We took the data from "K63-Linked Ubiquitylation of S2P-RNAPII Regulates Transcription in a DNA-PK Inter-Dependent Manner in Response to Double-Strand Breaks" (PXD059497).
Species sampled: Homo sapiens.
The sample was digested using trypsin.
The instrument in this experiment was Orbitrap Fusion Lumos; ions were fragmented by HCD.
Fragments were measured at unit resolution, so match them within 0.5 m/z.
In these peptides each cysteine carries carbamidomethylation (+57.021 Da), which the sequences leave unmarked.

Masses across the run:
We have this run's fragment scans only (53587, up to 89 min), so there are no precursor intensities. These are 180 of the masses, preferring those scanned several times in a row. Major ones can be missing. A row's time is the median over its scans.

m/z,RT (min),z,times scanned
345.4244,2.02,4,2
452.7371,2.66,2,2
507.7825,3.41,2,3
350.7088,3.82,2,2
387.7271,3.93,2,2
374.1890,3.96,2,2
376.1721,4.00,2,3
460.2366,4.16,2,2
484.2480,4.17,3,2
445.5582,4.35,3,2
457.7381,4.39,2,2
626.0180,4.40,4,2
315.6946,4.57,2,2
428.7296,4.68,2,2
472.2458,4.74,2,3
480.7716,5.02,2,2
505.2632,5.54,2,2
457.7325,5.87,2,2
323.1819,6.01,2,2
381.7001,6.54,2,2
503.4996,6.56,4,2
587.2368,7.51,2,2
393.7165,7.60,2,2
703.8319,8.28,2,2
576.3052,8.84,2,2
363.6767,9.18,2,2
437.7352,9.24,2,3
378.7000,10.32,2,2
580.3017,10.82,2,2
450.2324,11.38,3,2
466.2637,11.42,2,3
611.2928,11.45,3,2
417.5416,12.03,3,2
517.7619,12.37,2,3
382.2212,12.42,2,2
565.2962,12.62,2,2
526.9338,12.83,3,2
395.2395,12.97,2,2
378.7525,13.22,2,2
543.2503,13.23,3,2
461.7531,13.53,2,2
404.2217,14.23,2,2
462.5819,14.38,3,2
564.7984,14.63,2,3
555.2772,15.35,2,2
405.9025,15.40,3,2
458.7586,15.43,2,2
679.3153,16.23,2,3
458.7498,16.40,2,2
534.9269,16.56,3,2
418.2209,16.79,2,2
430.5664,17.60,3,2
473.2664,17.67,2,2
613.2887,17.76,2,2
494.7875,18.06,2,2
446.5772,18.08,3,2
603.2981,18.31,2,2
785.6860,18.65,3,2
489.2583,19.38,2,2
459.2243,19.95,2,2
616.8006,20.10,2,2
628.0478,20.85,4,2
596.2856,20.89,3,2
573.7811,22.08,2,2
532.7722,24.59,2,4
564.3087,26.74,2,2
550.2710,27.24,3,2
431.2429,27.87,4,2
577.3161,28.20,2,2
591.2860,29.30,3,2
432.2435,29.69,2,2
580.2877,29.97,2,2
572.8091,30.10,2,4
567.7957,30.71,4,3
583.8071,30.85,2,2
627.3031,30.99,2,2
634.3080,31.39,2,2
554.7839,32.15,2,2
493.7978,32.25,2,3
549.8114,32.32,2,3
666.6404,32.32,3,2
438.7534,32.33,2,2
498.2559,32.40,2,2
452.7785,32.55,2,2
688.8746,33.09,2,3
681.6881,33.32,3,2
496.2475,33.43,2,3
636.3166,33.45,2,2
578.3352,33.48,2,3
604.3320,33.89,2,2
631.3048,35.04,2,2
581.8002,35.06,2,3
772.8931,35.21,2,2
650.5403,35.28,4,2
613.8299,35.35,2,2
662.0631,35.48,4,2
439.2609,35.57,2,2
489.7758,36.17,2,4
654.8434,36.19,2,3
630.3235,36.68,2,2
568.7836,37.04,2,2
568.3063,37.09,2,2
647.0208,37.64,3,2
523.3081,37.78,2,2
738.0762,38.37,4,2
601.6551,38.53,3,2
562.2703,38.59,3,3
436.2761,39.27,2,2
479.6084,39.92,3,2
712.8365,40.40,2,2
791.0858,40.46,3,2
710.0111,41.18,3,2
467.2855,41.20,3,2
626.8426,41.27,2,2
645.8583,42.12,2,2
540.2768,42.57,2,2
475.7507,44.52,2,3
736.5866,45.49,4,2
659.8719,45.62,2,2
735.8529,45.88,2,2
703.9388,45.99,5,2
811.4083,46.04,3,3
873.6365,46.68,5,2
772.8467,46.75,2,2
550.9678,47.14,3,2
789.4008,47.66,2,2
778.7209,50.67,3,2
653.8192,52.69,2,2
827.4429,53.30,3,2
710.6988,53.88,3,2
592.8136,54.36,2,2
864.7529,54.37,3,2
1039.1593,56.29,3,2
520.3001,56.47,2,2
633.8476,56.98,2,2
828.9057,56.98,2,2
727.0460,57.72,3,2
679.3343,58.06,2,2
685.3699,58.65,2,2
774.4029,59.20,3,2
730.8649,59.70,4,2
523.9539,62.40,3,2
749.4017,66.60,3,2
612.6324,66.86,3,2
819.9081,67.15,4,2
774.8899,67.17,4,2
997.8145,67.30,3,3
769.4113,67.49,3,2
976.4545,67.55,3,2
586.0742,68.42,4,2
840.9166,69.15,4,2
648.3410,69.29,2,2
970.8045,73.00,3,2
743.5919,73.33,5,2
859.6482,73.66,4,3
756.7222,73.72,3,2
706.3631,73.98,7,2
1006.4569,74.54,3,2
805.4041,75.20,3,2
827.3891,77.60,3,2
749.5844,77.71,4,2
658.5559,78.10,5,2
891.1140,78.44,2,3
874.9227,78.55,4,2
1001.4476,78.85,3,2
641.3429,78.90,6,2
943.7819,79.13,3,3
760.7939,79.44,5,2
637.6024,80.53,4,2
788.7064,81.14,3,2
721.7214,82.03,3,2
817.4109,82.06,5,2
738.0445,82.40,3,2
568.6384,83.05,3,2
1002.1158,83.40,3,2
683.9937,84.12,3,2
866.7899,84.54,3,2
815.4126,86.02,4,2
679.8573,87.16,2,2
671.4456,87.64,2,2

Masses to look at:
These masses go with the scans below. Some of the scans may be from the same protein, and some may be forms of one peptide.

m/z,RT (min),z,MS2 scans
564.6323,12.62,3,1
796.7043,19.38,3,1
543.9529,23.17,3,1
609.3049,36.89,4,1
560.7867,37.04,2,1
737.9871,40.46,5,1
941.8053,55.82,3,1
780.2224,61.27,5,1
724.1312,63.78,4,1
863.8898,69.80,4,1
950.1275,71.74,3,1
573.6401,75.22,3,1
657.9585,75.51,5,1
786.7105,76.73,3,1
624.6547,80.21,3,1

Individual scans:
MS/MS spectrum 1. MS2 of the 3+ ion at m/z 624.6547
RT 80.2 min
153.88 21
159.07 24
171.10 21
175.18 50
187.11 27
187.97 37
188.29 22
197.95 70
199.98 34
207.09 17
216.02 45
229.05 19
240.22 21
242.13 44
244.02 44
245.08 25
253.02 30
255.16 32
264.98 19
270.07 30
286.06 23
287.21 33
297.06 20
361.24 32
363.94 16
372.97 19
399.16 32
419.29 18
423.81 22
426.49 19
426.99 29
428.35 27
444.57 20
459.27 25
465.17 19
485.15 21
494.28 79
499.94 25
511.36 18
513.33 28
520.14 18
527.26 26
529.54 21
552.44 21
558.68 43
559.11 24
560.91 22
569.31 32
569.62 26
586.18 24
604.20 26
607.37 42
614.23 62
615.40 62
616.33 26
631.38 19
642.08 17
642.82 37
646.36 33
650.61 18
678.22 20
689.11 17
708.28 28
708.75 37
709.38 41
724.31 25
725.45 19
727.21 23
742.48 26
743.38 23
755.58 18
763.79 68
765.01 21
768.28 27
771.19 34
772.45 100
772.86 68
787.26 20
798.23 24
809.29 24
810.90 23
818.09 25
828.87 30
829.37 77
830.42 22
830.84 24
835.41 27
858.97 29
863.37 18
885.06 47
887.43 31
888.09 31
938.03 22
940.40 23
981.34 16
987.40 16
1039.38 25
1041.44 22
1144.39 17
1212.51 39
Best match: NTIQWLENELNRWR (confidence 99%)
From: Kinesin-1 heavy chain (KIF5B, P33176)
Fragment ions: 772.45: y11++; 494.28: y7++; 829.37: y12++; 175.18: y1; 216.02: b2; 558.68: y8++; 187.97: a2; 708.75: y10++; 361.24: y2; 159.07: imm. W; 727.21: y5-NH3; 678.22: b11++; 987.40: y7

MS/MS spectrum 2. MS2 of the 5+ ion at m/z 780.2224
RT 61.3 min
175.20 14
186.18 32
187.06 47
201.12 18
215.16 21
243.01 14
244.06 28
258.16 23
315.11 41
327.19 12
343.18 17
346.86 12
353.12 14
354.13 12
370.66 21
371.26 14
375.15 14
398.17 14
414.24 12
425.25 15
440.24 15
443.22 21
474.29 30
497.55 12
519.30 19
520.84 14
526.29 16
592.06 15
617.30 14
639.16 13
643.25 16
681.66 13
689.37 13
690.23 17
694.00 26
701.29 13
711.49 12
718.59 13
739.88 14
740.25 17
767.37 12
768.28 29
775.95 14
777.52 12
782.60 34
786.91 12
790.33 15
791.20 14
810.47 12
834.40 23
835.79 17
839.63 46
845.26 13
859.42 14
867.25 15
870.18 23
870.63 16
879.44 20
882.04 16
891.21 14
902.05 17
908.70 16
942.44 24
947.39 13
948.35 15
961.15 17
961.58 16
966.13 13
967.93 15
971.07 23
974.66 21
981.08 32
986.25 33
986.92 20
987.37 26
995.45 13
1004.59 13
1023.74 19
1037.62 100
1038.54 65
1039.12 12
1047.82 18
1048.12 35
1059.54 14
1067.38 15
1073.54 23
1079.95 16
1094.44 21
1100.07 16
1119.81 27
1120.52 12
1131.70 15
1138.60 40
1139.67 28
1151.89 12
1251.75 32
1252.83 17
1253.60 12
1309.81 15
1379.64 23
Best match: AGGEAGVTLGQPHLSRQDLTTLDVTKLTPLSHEVISR (confidence 99%)
From: Eukaryotic translation initiation factor 2 subunit 3 (EIF2S3, P41091) (or a close relative)
Fragment ions: 1037.62: y9; 315.11: b4; 1138.60: y10; 1048.12: y28+++; 986.25: y26+++ or b20-H2O++; 1251.75: y11; 186.18: b3; 474.29: y4; 1139.67: y10 iso1; 1119.81: y20++; 443.22: b6; 1252.83: y11 iso1; 643.25: b8; 175.20: y1; 375.15: y3; 414.24: y7++

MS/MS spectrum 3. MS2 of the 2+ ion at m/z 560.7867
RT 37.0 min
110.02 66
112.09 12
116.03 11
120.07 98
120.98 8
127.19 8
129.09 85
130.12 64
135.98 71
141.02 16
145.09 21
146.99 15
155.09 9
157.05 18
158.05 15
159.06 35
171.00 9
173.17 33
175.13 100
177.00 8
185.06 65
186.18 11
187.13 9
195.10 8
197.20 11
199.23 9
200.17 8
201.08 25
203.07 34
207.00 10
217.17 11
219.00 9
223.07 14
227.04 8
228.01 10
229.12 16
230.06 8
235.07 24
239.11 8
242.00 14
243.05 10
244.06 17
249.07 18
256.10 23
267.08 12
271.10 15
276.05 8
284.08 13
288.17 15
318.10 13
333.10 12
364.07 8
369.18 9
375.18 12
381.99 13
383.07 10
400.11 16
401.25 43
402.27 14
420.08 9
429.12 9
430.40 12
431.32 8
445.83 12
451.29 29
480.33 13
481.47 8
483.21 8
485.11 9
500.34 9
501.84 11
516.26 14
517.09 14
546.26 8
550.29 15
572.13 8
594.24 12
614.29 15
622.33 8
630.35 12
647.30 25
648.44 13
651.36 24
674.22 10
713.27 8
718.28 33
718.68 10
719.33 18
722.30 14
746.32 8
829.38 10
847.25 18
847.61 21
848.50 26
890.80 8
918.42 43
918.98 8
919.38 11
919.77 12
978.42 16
Best match: ISSDM(ox)PVSLR (confidence 80%)
From: RING finger protein 17 (RNF17, Q9BXT8), if the peptide is right
Fragment ions: 175.13: y1; 173.17: a2; 718.28: y6; 201.08: b2; 647.30: b6; 157.05: y1-H2O; 288.17: b3 or y2; 550.29: b5; 648.44: b6 iso1; 375.18: y3 or a4; 746.32: b7

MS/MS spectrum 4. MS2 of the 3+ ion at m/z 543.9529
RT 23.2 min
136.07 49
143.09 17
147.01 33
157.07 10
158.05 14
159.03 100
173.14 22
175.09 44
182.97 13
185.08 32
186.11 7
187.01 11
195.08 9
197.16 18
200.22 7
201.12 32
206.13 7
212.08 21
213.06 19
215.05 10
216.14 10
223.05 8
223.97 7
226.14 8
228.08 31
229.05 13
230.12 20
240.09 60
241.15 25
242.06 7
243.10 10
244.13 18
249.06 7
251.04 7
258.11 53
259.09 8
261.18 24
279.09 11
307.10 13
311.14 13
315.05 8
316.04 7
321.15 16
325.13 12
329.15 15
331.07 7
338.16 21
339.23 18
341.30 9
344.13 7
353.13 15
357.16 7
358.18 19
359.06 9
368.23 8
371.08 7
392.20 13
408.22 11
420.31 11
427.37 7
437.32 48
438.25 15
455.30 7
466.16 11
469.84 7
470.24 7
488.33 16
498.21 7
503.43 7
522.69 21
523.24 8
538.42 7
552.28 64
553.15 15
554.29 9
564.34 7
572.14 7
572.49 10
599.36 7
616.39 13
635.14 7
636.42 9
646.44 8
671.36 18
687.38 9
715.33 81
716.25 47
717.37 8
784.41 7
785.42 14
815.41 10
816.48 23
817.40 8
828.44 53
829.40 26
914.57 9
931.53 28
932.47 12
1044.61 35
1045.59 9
Best match: TGAEGAVLDEAKNINK (confidence 99%)
From: Kinesin-1 heavy chain (KIF5B, P33176) (or a close relative)
Fragment ions: 159.03: b2; 1044.61: y9; 147.01: y1; 931.53: y8; 261.18: y2; 816.48: y7; 212.08: b3-H2O; 230.12: b3; 244.13: y2-NH3 or b6++; 488.33: y4; 616.39: y5; 932.47: y8 iso1; 572.49: y10++; 636.42: y12++; 1045.59: y9 iso1; 687.38: y6; 817.40: y7 iso1; 357.16: y3-NH3; 344.13: y6++

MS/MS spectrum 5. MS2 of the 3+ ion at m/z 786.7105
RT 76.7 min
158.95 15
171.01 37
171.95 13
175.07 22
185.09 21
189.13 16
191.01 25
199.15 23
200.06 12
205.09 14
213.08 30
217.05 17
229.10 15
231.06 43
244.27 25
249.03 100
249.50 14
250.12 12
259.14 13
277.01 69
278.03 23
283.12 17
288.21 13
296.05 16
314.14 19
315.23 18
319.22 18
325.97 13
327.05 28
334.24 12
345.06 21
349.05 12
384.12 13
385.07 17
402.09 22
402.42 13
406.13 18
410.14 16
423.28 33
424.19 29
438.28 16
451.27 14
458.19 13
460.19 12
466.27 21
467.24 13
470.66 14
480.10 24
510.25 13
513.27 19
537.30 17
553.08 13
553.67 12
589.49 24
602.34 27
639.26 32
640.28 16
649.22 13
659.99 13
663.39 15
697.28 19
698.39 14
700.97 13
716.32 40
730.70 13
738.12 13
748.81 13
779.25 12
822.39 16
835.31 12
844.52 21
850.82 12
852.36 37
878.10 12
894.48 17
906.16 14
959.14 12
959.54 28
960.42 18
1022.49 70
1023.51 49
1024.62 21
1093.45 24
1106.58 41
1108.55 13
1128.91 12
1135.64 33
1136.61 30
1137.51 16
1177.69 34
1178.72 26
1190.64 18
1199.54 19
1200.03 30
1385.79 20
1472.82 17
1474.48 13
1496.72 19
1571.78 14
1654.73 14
Best match: EFFEYFGNFAFDKNSINIR (confidence 99%)
From: Poly(A) RNA polymerase, mitochondrial (MTPAP, Q9NVV4)
Fragment ions: 249.03: a2; 277.01: b2; 1106.58: y9; 716.32: b5 or y6; 1177.69: y10; 959.54: y8; 602.34: y5; 1178.72: y10 iso1; 589.49: y10++; 402.09: y3; 175.07: y1; 844.52: y7; 960.42: y8 iso1; 406.13: b3-H2O; 259.14: b2-H2O; 748.81: b12-H2O++ or y13++; 288.21: y2

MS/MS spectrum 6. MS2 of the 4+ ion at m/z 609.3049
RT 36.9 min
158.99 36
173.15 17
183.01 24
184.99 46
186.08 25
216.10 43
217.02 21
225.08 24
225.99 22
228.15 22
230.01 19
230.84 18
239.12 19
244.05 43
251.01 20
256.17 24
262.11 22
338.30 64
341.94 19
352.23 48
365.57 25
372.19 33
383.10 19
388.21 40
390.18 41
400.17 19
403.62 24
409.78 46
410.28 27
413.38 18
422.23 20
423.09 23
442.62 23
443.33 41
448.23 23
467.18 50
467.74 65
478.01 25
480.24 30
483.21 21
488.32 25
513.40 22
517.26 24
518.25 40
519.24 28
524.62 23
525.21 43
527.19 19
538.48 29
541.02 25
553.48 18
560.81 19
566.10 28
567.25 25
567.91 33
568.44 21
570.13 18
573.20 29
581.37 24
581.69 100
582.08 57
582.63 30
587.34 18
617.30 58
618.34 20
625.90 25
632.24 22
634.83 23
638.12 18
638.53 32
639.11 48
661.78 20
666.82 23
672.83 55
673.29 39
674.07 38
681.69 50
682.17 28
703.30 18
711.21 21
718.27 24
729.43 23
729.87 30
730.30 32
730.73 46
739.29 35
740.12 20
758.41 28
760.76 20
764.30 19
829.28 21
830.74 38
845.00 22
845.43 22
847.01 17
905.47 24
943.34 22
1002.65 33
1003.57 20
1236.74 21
Best match: VRYFHDDDNLSLNDLVKNEK (confidence 99%)
From: CWF19-like protein 2 (CWF19L2, Q2TBE0)
Fragment ions: 581.69: b9++; 617.30: y5; 672.83: y17+++ or b11-H2O++; 681.69: b11++; 467.18: b7++; 352.23: b5++; 409.78: b6++; 390.18: y3; 518.25: y4; 638.53: b10++; 730.30: y6; 566.10: b4; 256.17: b2; 228.15: a2; 845.43: y7; 618.34: y5 iso1; 239.12: b2-NH3; 703.30: b5

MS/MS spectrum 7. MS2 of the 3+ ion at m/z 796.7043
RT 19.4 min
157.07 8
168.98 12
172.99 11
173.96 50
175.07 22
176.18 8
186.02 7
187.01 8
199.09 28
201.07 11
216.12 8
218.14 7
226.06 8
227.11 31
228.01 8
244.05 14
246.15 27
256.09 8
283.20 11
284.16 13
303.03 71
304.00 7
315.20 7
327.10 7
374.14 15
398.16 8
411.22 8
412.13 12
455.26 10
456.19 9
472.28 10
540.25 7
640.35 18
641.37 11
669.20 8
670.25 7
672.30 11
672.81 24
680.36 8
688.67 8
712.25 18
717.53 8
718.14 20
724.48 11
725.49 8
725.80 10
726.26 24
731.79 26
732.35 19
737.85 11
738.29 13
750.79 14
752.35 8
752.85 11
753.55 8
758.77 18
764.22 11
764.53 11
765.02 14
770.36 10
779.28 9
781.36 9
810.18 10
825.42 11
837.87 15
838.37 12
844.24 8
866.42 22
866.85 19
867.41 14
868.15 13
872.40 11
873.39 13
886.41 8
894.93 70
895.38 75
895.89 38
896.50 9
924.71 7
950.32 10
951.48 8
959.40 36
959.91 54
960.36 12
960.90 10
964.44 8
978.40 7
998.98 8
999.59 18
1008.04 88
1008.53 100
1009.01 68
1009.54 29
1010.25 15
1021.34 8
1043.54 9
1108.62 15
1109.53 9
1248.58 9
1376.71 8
Best match: (ac)-MEAPEGGGGGPAARGPEGQPAPEAR (confidence 99%)
From: Cyclin-Q (CCNQ, Q8N1B3)
Fragment ions: 1008.04: y22++; 895.38: y20++; 303.03: b2; 959.91: y21++; 173.96: b1; 246.15: y2; 175.07: y1; 640.35: y6; 374.14: b3; 837.87: y18++; 752.85: y15++; 825.42: y8; 472.28: y4; 1043.54: y23++; 781.36: y16++; 669.20: b15++; 964.44: b11-H2O; 157.07: y1-H2O

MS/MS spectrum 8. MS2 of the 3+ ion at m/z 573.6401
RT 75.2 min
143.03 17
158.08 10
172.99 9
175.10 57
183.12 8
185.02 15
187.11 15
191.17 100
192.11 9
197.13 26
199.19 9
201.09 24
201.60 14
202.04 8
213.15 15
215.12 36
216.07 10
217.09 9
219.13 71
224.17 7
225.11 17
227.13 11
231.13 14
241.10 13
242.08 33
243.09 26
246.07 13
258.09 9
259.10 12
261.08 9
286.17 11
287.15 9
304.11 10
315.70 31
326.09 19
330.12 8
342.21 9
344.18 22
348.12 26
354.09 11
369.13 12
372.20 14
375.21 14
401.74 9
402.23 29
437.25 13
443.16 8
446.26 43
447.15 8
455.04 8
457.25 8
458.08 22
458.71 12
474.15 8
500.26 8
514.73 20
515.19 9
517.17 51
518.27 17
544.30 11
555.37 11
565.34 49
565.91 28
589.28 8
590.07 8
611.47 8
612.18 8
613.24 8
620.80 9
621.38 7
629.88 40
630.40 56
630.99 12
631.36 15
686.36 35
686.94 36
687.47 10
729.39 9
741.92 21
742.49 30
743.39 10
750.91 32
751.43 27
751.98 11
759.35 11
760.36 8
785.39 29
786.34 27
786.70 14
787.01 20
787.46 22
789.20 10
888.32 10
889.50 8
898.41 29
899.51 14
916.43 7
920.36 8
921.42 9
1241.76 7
Best match: FAELETILGDIDRAR (confidence 99%)
From: Crooked neck-like protein 1 (CRNKL1, Q9BZJ0)
Fragment ions: 191.17: a2; 219.13: b2; 175.10: y1; 630.40: y5; 517.17: y4; 565.34: y10++; 629.88: y11++; 686.36: y12++; 750.91: y13++; 315.70: y5++; 785.39: y7-NH3; 402.23: y3; 348.12: b3; 201.09: b2-H2O; 514.73: y9++; 518.27: y4 iso1; 786.70: y14++; 201.60: y3++; 246.07: y2; 259.10: y4++; 158.08: y1-NH3; 401.74: y7++; 500.26: y4-NH3; 443.16: b4-H2O; 613.24: y5-NH3; 330.12: b3-H2O

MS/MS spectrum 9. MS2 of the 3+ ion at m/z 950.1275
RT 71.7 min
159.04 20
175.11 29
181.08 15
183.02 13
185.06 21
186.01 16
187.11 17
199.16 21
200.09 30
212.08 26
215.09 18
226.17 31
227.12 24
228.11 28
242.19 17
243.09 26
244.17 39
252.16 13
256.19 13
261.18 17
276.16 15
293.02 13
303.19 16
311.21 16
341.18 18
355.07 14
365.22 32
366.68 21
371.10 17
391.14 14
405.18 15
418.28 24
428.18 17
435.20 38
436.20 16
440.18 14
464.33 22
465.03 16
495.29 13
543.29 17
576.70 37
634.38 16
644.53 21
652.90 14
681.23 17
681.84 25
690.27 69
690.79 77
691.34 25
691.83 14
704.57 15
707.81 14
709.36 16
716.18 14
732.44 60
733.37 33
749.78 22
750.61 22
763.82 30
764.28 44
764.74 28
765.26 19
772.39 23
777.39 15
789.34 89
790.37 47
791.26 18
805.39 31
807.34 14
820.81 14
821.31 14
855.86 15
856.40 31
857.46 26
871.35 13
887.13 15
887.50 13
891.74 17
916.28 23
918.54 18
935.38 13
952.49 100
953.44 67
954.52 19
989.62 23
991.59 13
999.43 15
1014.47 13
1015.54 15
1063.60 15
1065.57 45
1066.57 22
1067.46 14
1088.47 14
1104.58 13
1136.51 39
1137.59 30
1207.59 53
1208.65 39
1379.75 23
Best match: INHVFGHLADCDFLAALYGPAEPYR via the M+2 peak (confidence 99%)
From: Tumor necrosis factor alpha-induced protein 8-like protein 1 (TNFAIP8L1, Q8WVP5)
Fragment ions: 952.49: y8; 789.34: y7; 690.79: b12++; 953.44: y8 iso1; 732.44: y6; 1207.59: y11; 790.37: y7 iso1; 1065.57: y9; 764.28: b13++; 1208.65: y11 iso1; 1136.51: y10; 435.20: y3; 733.37: y6 iso1; 365.22: b3; 805.39: b7; 856.40: b15++; 200.09: a2; 1137.59: y10 iso1; 175.11: y1; 228.11: b2; 772.39: y7-NH3; 1066.57: y9 iso1; 464.33: b4; 366.68: y6++; 918.54: b8; 891.74: b16++ or b24+++; 777.39: a7; 935.38: y8-NH3; 1104.58: b10; 495.29: b9++

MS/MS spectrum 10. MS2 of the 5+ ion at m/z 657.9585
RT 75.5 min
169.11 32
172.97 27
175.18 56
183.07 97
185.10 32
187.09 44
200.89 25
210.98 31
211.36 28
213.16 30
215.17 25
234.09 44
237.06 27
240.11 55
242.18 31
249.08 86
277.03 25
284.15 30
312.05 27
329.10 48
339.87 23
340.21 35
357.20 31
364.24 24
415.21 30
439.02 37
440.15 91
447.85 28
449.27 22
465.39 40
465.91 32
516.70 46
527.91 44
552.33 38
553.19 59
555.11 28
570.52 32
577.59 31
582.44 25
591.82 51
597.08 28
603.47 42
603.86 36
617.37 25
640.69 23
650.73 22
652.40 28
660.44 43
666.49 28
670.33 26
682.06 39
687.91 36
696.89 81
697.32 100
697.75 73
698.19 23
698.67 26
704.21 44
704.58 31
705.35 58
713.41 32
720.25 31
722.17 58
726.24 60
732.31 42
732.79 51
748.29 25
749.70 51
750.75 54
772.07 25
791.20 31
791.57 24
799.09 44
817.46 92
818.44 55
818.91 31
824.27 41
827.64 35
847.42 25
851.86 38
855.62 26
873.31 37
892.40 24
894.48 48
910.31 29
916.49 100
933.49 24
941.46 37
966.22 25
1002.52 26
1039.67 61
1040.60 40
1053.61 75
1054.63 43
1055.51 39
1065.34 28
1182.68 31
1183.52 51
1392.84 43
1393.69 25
Best match: QAEQLVFPLEKEEPAIAPIEHVLSGWKAR (confidence 99%)
From: U3 small nucleolar RNA-associated protein 14 homolog A (UTP14A, Q9BVJ6)
Fragment ions: 916.49: y8; 817.46: y7; 1053.61: y9; 175.18: y1; 818.44: y7 iso1; 329.10: b3; 1392.84: y12; 1054.63: y9 iso1; 873.31: y16++ or y23+++; 1182.68: y10; 652.40: b6-NH3; 312.05: b3-NH3; 1002.52: y18++; 855.62: b15++; 1393.69: y12 iso1; 617.37: y5; 582.44: y16+++

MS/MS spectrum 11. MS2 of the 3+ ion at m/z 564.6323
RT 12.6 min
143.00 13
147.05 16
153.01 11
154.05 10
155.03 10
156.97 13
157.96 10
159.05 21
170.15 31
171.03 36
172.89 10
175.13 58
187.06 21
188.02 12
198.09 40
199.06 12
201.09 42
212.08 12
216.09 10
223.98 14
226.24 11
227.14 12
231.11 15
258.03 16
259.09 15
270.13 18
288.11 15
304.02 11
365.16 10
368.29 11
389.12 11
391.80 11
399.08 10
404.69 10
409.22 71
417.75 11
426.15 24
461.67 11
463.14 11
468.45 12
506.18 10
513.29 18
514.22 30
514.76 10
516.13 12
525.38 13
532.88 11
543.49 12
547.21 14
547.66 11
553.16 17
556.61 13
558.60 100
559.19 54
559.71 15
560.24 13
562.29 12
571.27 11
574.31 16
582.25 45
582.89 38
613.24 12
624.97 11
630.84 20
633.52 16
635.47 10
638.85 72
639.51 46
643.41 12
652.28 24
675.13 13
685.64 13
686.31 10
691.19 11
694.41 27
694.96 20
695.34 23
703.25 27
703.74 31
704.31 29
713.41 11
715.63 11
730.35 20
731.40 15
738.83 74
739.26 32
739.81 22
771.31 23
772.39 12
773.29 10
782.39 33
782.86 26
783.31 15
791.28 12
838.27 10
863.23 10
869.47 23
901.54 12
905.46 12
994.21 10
Best match: not identified

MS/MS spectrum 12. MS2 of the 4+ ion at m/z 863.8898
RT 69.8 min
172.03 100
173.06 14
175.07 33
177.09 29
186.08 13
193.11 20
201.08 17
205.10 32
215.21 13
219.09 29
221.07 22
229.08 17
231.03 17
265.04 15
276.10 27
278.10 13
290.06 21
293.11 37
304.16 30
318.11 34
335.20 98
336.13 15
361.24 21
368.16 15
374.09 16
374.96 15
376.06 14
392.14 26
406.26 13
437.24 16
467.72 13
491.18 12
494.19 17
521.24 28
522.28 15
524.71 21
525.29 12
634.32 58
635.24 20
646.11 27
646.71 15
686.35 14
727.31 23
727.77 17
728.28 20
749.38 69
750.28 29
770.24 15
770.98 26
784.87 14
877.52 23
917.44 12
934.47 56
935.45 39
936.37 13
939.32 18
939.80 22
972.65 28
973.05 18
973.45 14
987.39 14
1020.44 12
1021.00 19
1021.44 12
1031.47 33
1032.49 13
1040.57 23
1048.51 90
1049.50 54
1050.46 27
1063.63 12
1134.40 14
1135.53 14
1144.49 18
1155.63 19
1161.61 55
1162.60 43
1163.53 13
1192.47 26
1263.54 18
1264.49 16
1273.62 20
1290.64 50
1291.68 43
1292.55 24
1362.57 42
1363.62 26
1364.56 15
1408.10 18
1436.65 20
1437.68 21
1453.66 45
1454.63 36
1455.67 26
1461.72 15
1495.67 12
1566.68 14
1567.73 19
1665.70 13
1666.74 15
Best match: NGYGFVEFDDLRDADDAVYELNGKDLCGER (confidence 99%)
From: Serine/arginine-rich splicing factor 4 (SRSF4, Q08170)
Fragment ions: 172.03: b2; 335.20: b3; 1048.51: y9; 749.38: y6; 634.32: y5; 934.47: y8; 1161.61: y10; 1049.50: y9 iso1; 1290.64: y11; 1453.66: y12; 1162.60: y10 iso1; 1291.68: y11 iso1; 935.45: y8 iso1; 1454.63: y12 iso1; 318.11: b3-NH3 or y5++; 175.07: y1; 1031.47: b27+++ or y9-NH3; 304.16: y2; 750.28: y6 iso1; 521.24: y4; 392.14: b4; 877.52: y7; 361.24: y3; 1437.68: y12-NH3 iso1; 1436.65: y12-NH3; 1273.62: y11-NH3; 635.24: y5 iso1; 1408.10: y24++; 1144.49: b10; 467.72: y8++; 917.44: y8-NH3; 1020.44: y18++

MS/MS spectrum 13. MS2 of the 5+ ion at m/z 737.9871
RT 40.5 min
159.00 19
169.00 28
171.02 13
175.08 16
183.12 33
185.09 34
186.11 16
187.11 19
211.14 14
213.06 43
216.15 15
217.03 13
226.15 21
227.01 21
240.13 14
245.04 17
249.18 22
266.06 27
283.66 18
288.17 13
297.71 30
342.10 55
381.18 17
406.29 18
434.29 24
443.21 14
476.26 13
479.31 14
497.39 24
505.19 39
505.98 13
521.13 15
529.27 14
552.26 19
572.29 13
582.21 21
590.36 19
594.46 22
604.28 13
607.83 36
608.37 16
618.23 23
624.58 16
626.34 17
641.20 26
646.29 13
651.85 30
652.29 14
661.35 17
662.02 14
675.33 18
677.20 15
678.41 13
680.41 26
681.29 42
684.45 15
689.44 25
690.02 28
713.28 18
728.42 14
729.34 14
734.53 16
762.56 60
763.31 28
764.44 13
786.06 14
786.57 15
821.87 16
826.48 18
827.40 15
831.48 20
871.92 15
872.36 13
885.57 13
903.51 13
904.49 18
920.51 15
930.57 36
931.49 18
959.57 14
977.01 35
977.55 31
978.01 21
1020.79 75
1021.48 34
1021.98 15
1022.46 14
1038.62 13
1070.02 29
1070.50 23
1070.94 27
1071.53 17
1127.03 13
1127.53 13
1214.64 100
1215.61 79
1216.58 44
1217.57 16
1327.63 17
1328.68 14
Best match: ASKPLPPAPAPDEYLVSPITGEKIPASKMQEHMR (confidence 99%)
From: Splicing factor 3A subunit 1 (SF3A1, Q15459)
Fragment ions: 1214.64: y10; 1215.61: y10 iso1; 1020.79: y18++; 762.56: b8; 930.57: b10; 607.83: y10++; 977.01: y17++; 297.71: b6++; 1070.02: y19++; 497.39: b5; 249.18: b5++; 594.46: b6; 831.48: y6; 159.00: b2; 931.49: b10 iso1; 1327.63: y11; 175.08: y1; 959.57: y7; 443.21: y3; 479.31: b5-H2O; 1328.68: y11 iso1; 572.29: y4; 288.17: y2-H2O

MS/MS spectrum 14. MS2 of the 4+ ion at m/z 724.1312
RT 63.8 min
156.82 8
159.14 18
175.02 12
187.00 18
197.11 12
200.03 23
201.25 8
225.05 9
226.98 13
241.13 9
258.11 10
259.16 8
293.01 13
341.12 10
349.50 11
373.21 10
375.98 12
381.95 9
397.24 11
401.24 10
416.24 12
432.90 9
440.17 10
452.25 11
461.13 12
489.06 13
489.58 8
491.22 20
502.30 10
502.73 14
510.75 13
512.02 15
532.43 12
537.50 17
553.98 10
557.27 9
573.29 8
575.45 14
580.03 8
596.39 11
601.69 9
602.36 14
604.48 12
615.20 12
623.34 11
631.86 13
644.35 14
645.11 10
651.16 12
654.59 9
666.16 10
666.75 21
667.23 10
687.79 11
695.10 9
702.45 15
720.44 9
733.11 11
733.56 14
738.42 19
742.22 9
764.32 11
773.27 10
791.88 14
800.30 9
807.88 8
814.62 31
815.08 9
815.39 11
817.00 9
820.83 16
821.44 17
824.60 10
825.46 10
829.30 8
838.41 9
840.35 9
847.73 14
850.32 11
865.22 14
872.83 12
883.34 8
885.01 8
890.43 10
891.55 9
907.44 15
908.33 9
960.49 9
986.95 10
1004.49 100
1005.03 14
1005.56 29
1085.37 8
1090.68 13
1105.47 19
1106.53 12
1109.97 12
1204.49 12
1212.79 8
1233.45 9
Best match: HKVGQDLLAQLEAANSLTPSSELTSQR (confidence 99%)
From: Zinc finger X-linked protein ZXDA (ZXDA, P98168) (or a close relative)
Fragment ions: 1004.49: y9; 491.22: y4; 1105.47: y10; 702.45: b13++; 907.44: y8; 602.36: b11++; 1090.68: b10; 604.48: y5; 175.02: y1; 1106.53: y10 iso1; 373.21: y3-NH3; 890.43: y8-NH3; 838.41: b16++; 908.33: y8 iso1

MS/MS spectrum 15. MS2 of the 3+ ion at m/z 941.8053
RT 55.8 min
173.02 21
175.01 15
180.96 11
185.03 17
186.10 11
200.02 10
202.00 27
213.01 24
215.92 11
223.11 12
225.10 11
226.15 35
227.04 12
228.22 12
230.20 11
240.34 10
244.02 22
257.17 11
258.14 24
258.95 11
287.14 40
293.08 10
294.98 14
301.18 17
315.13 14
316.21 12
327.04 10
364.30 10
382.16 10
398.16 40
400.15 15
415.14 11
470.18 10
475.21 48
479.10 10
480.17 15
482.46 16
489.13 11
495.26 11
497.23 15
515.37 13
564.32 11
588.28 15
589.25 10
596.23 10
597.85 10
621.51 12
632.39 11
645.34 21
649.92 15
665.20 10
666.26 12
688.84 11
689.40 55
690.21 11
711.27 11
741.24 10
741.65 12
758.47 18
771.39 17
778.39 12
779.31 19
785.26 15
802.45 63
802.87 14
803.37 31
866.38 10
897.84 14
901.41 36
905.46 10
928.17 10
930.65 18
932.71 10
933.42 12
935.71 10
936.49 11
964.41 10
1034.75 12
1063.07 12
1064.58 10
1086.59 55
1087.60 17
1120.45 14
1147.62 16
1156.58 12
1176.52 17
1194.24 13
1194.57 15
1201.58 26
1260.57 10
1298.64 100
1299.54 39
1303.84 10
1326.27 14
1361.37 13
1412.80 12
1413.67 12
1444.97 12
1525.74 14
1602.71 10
Best match: ATAASSSSLEKSYELPDGQVITIGNER (confidence 99%)
From: Actin, cytoplasmic 2 (ACTG1, P63261) (or a close relative)
Fragment ions: 1298.64: y12; 802.45: y7; 1086.59: y10; 689.40: y6; 475.21: y4; 287.14: y2-NH3 or a4; 1299.54: y12 iso1; 901.41: y8; 226.15: b3-H2O; 1201.58: y11; 244.02: b3; 173.02: b2; 1087.60: y10 iso1; 771.39: y14++; 588.28: y5; 649.92: y12++; 400.15: y3-H2O; 175.01: y1; 1120.45: b12; 1326.27: y25++; 897.84: b18++; 315.13: b4; 1525.74: b15; 515.37: y9++; 690.21: y6 iso1; 489.13: b6; 1260.57: b25++; 905.46: b10

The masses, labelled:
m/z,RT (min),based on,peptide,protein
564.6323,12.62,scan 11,not assigned,-
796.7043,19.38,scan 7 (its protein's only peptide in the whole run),(ac)-MEAPEGGGGGPAARGPEGQPAPEAR,CCNQ (rests on one peptide)
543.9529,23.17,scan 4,TGAEGAVLDEAKNINK,KIF5B (or a close relative)
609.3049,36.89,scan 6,VRYFHDDDNLSLNDLVKNEK,CWF19L2
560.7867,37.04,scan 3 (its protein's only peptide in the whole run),ISSDM(ox)PVSLR (uncertain),"RNF17, if the peptide is right (rests on one peptide)"
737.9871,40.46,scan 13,ASKPLPPAPAPDEYLVSPITGEKIPASKMQEHMR,SF3A1
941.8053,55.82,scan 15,ATAASSSSLEKSYELPDGQVITIGNER,ACTG1 (or a close relative)
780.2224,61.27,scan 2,AGGEAGVTLGQPHLSRQDLTTLDVTKLTPLSHEVISR,EIF2S3 (or a close relative)
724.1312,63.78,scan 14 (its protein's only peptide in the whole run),HKVGQDLLAQLEAANSLTPSSELTSQR,ZXDA (or a close relative) (rests on one peptide)
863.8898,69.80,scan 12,NGYGFVEFDDLRDADDAVYELNGKDLCGER,SRSF4
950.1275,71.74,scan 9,INHVFGHLADCDFLAALYGPAEPYR via the M+2 peak,TNFAIP8L1
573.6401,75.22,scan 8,FAELETILGDIDRAR,CRNKL1
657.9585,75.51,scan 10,QAEQLVFPLEKEEPAIAPIEHVLSGWKAR,UTP14A
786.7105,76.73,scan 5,EFFEYFGNFAFDKNSINIR,MTPAP
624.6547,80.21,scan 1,NTIQWLENELNRWR,KIF5B

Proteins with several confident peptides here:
- Scans 1 and 4: 2 peptides of Kinesin-1 heavy chain (KIF5B, P33176). These scans cover residues 241-256 and 356-369 of its 963 residues. 1 of the peptides could also come from a close relative.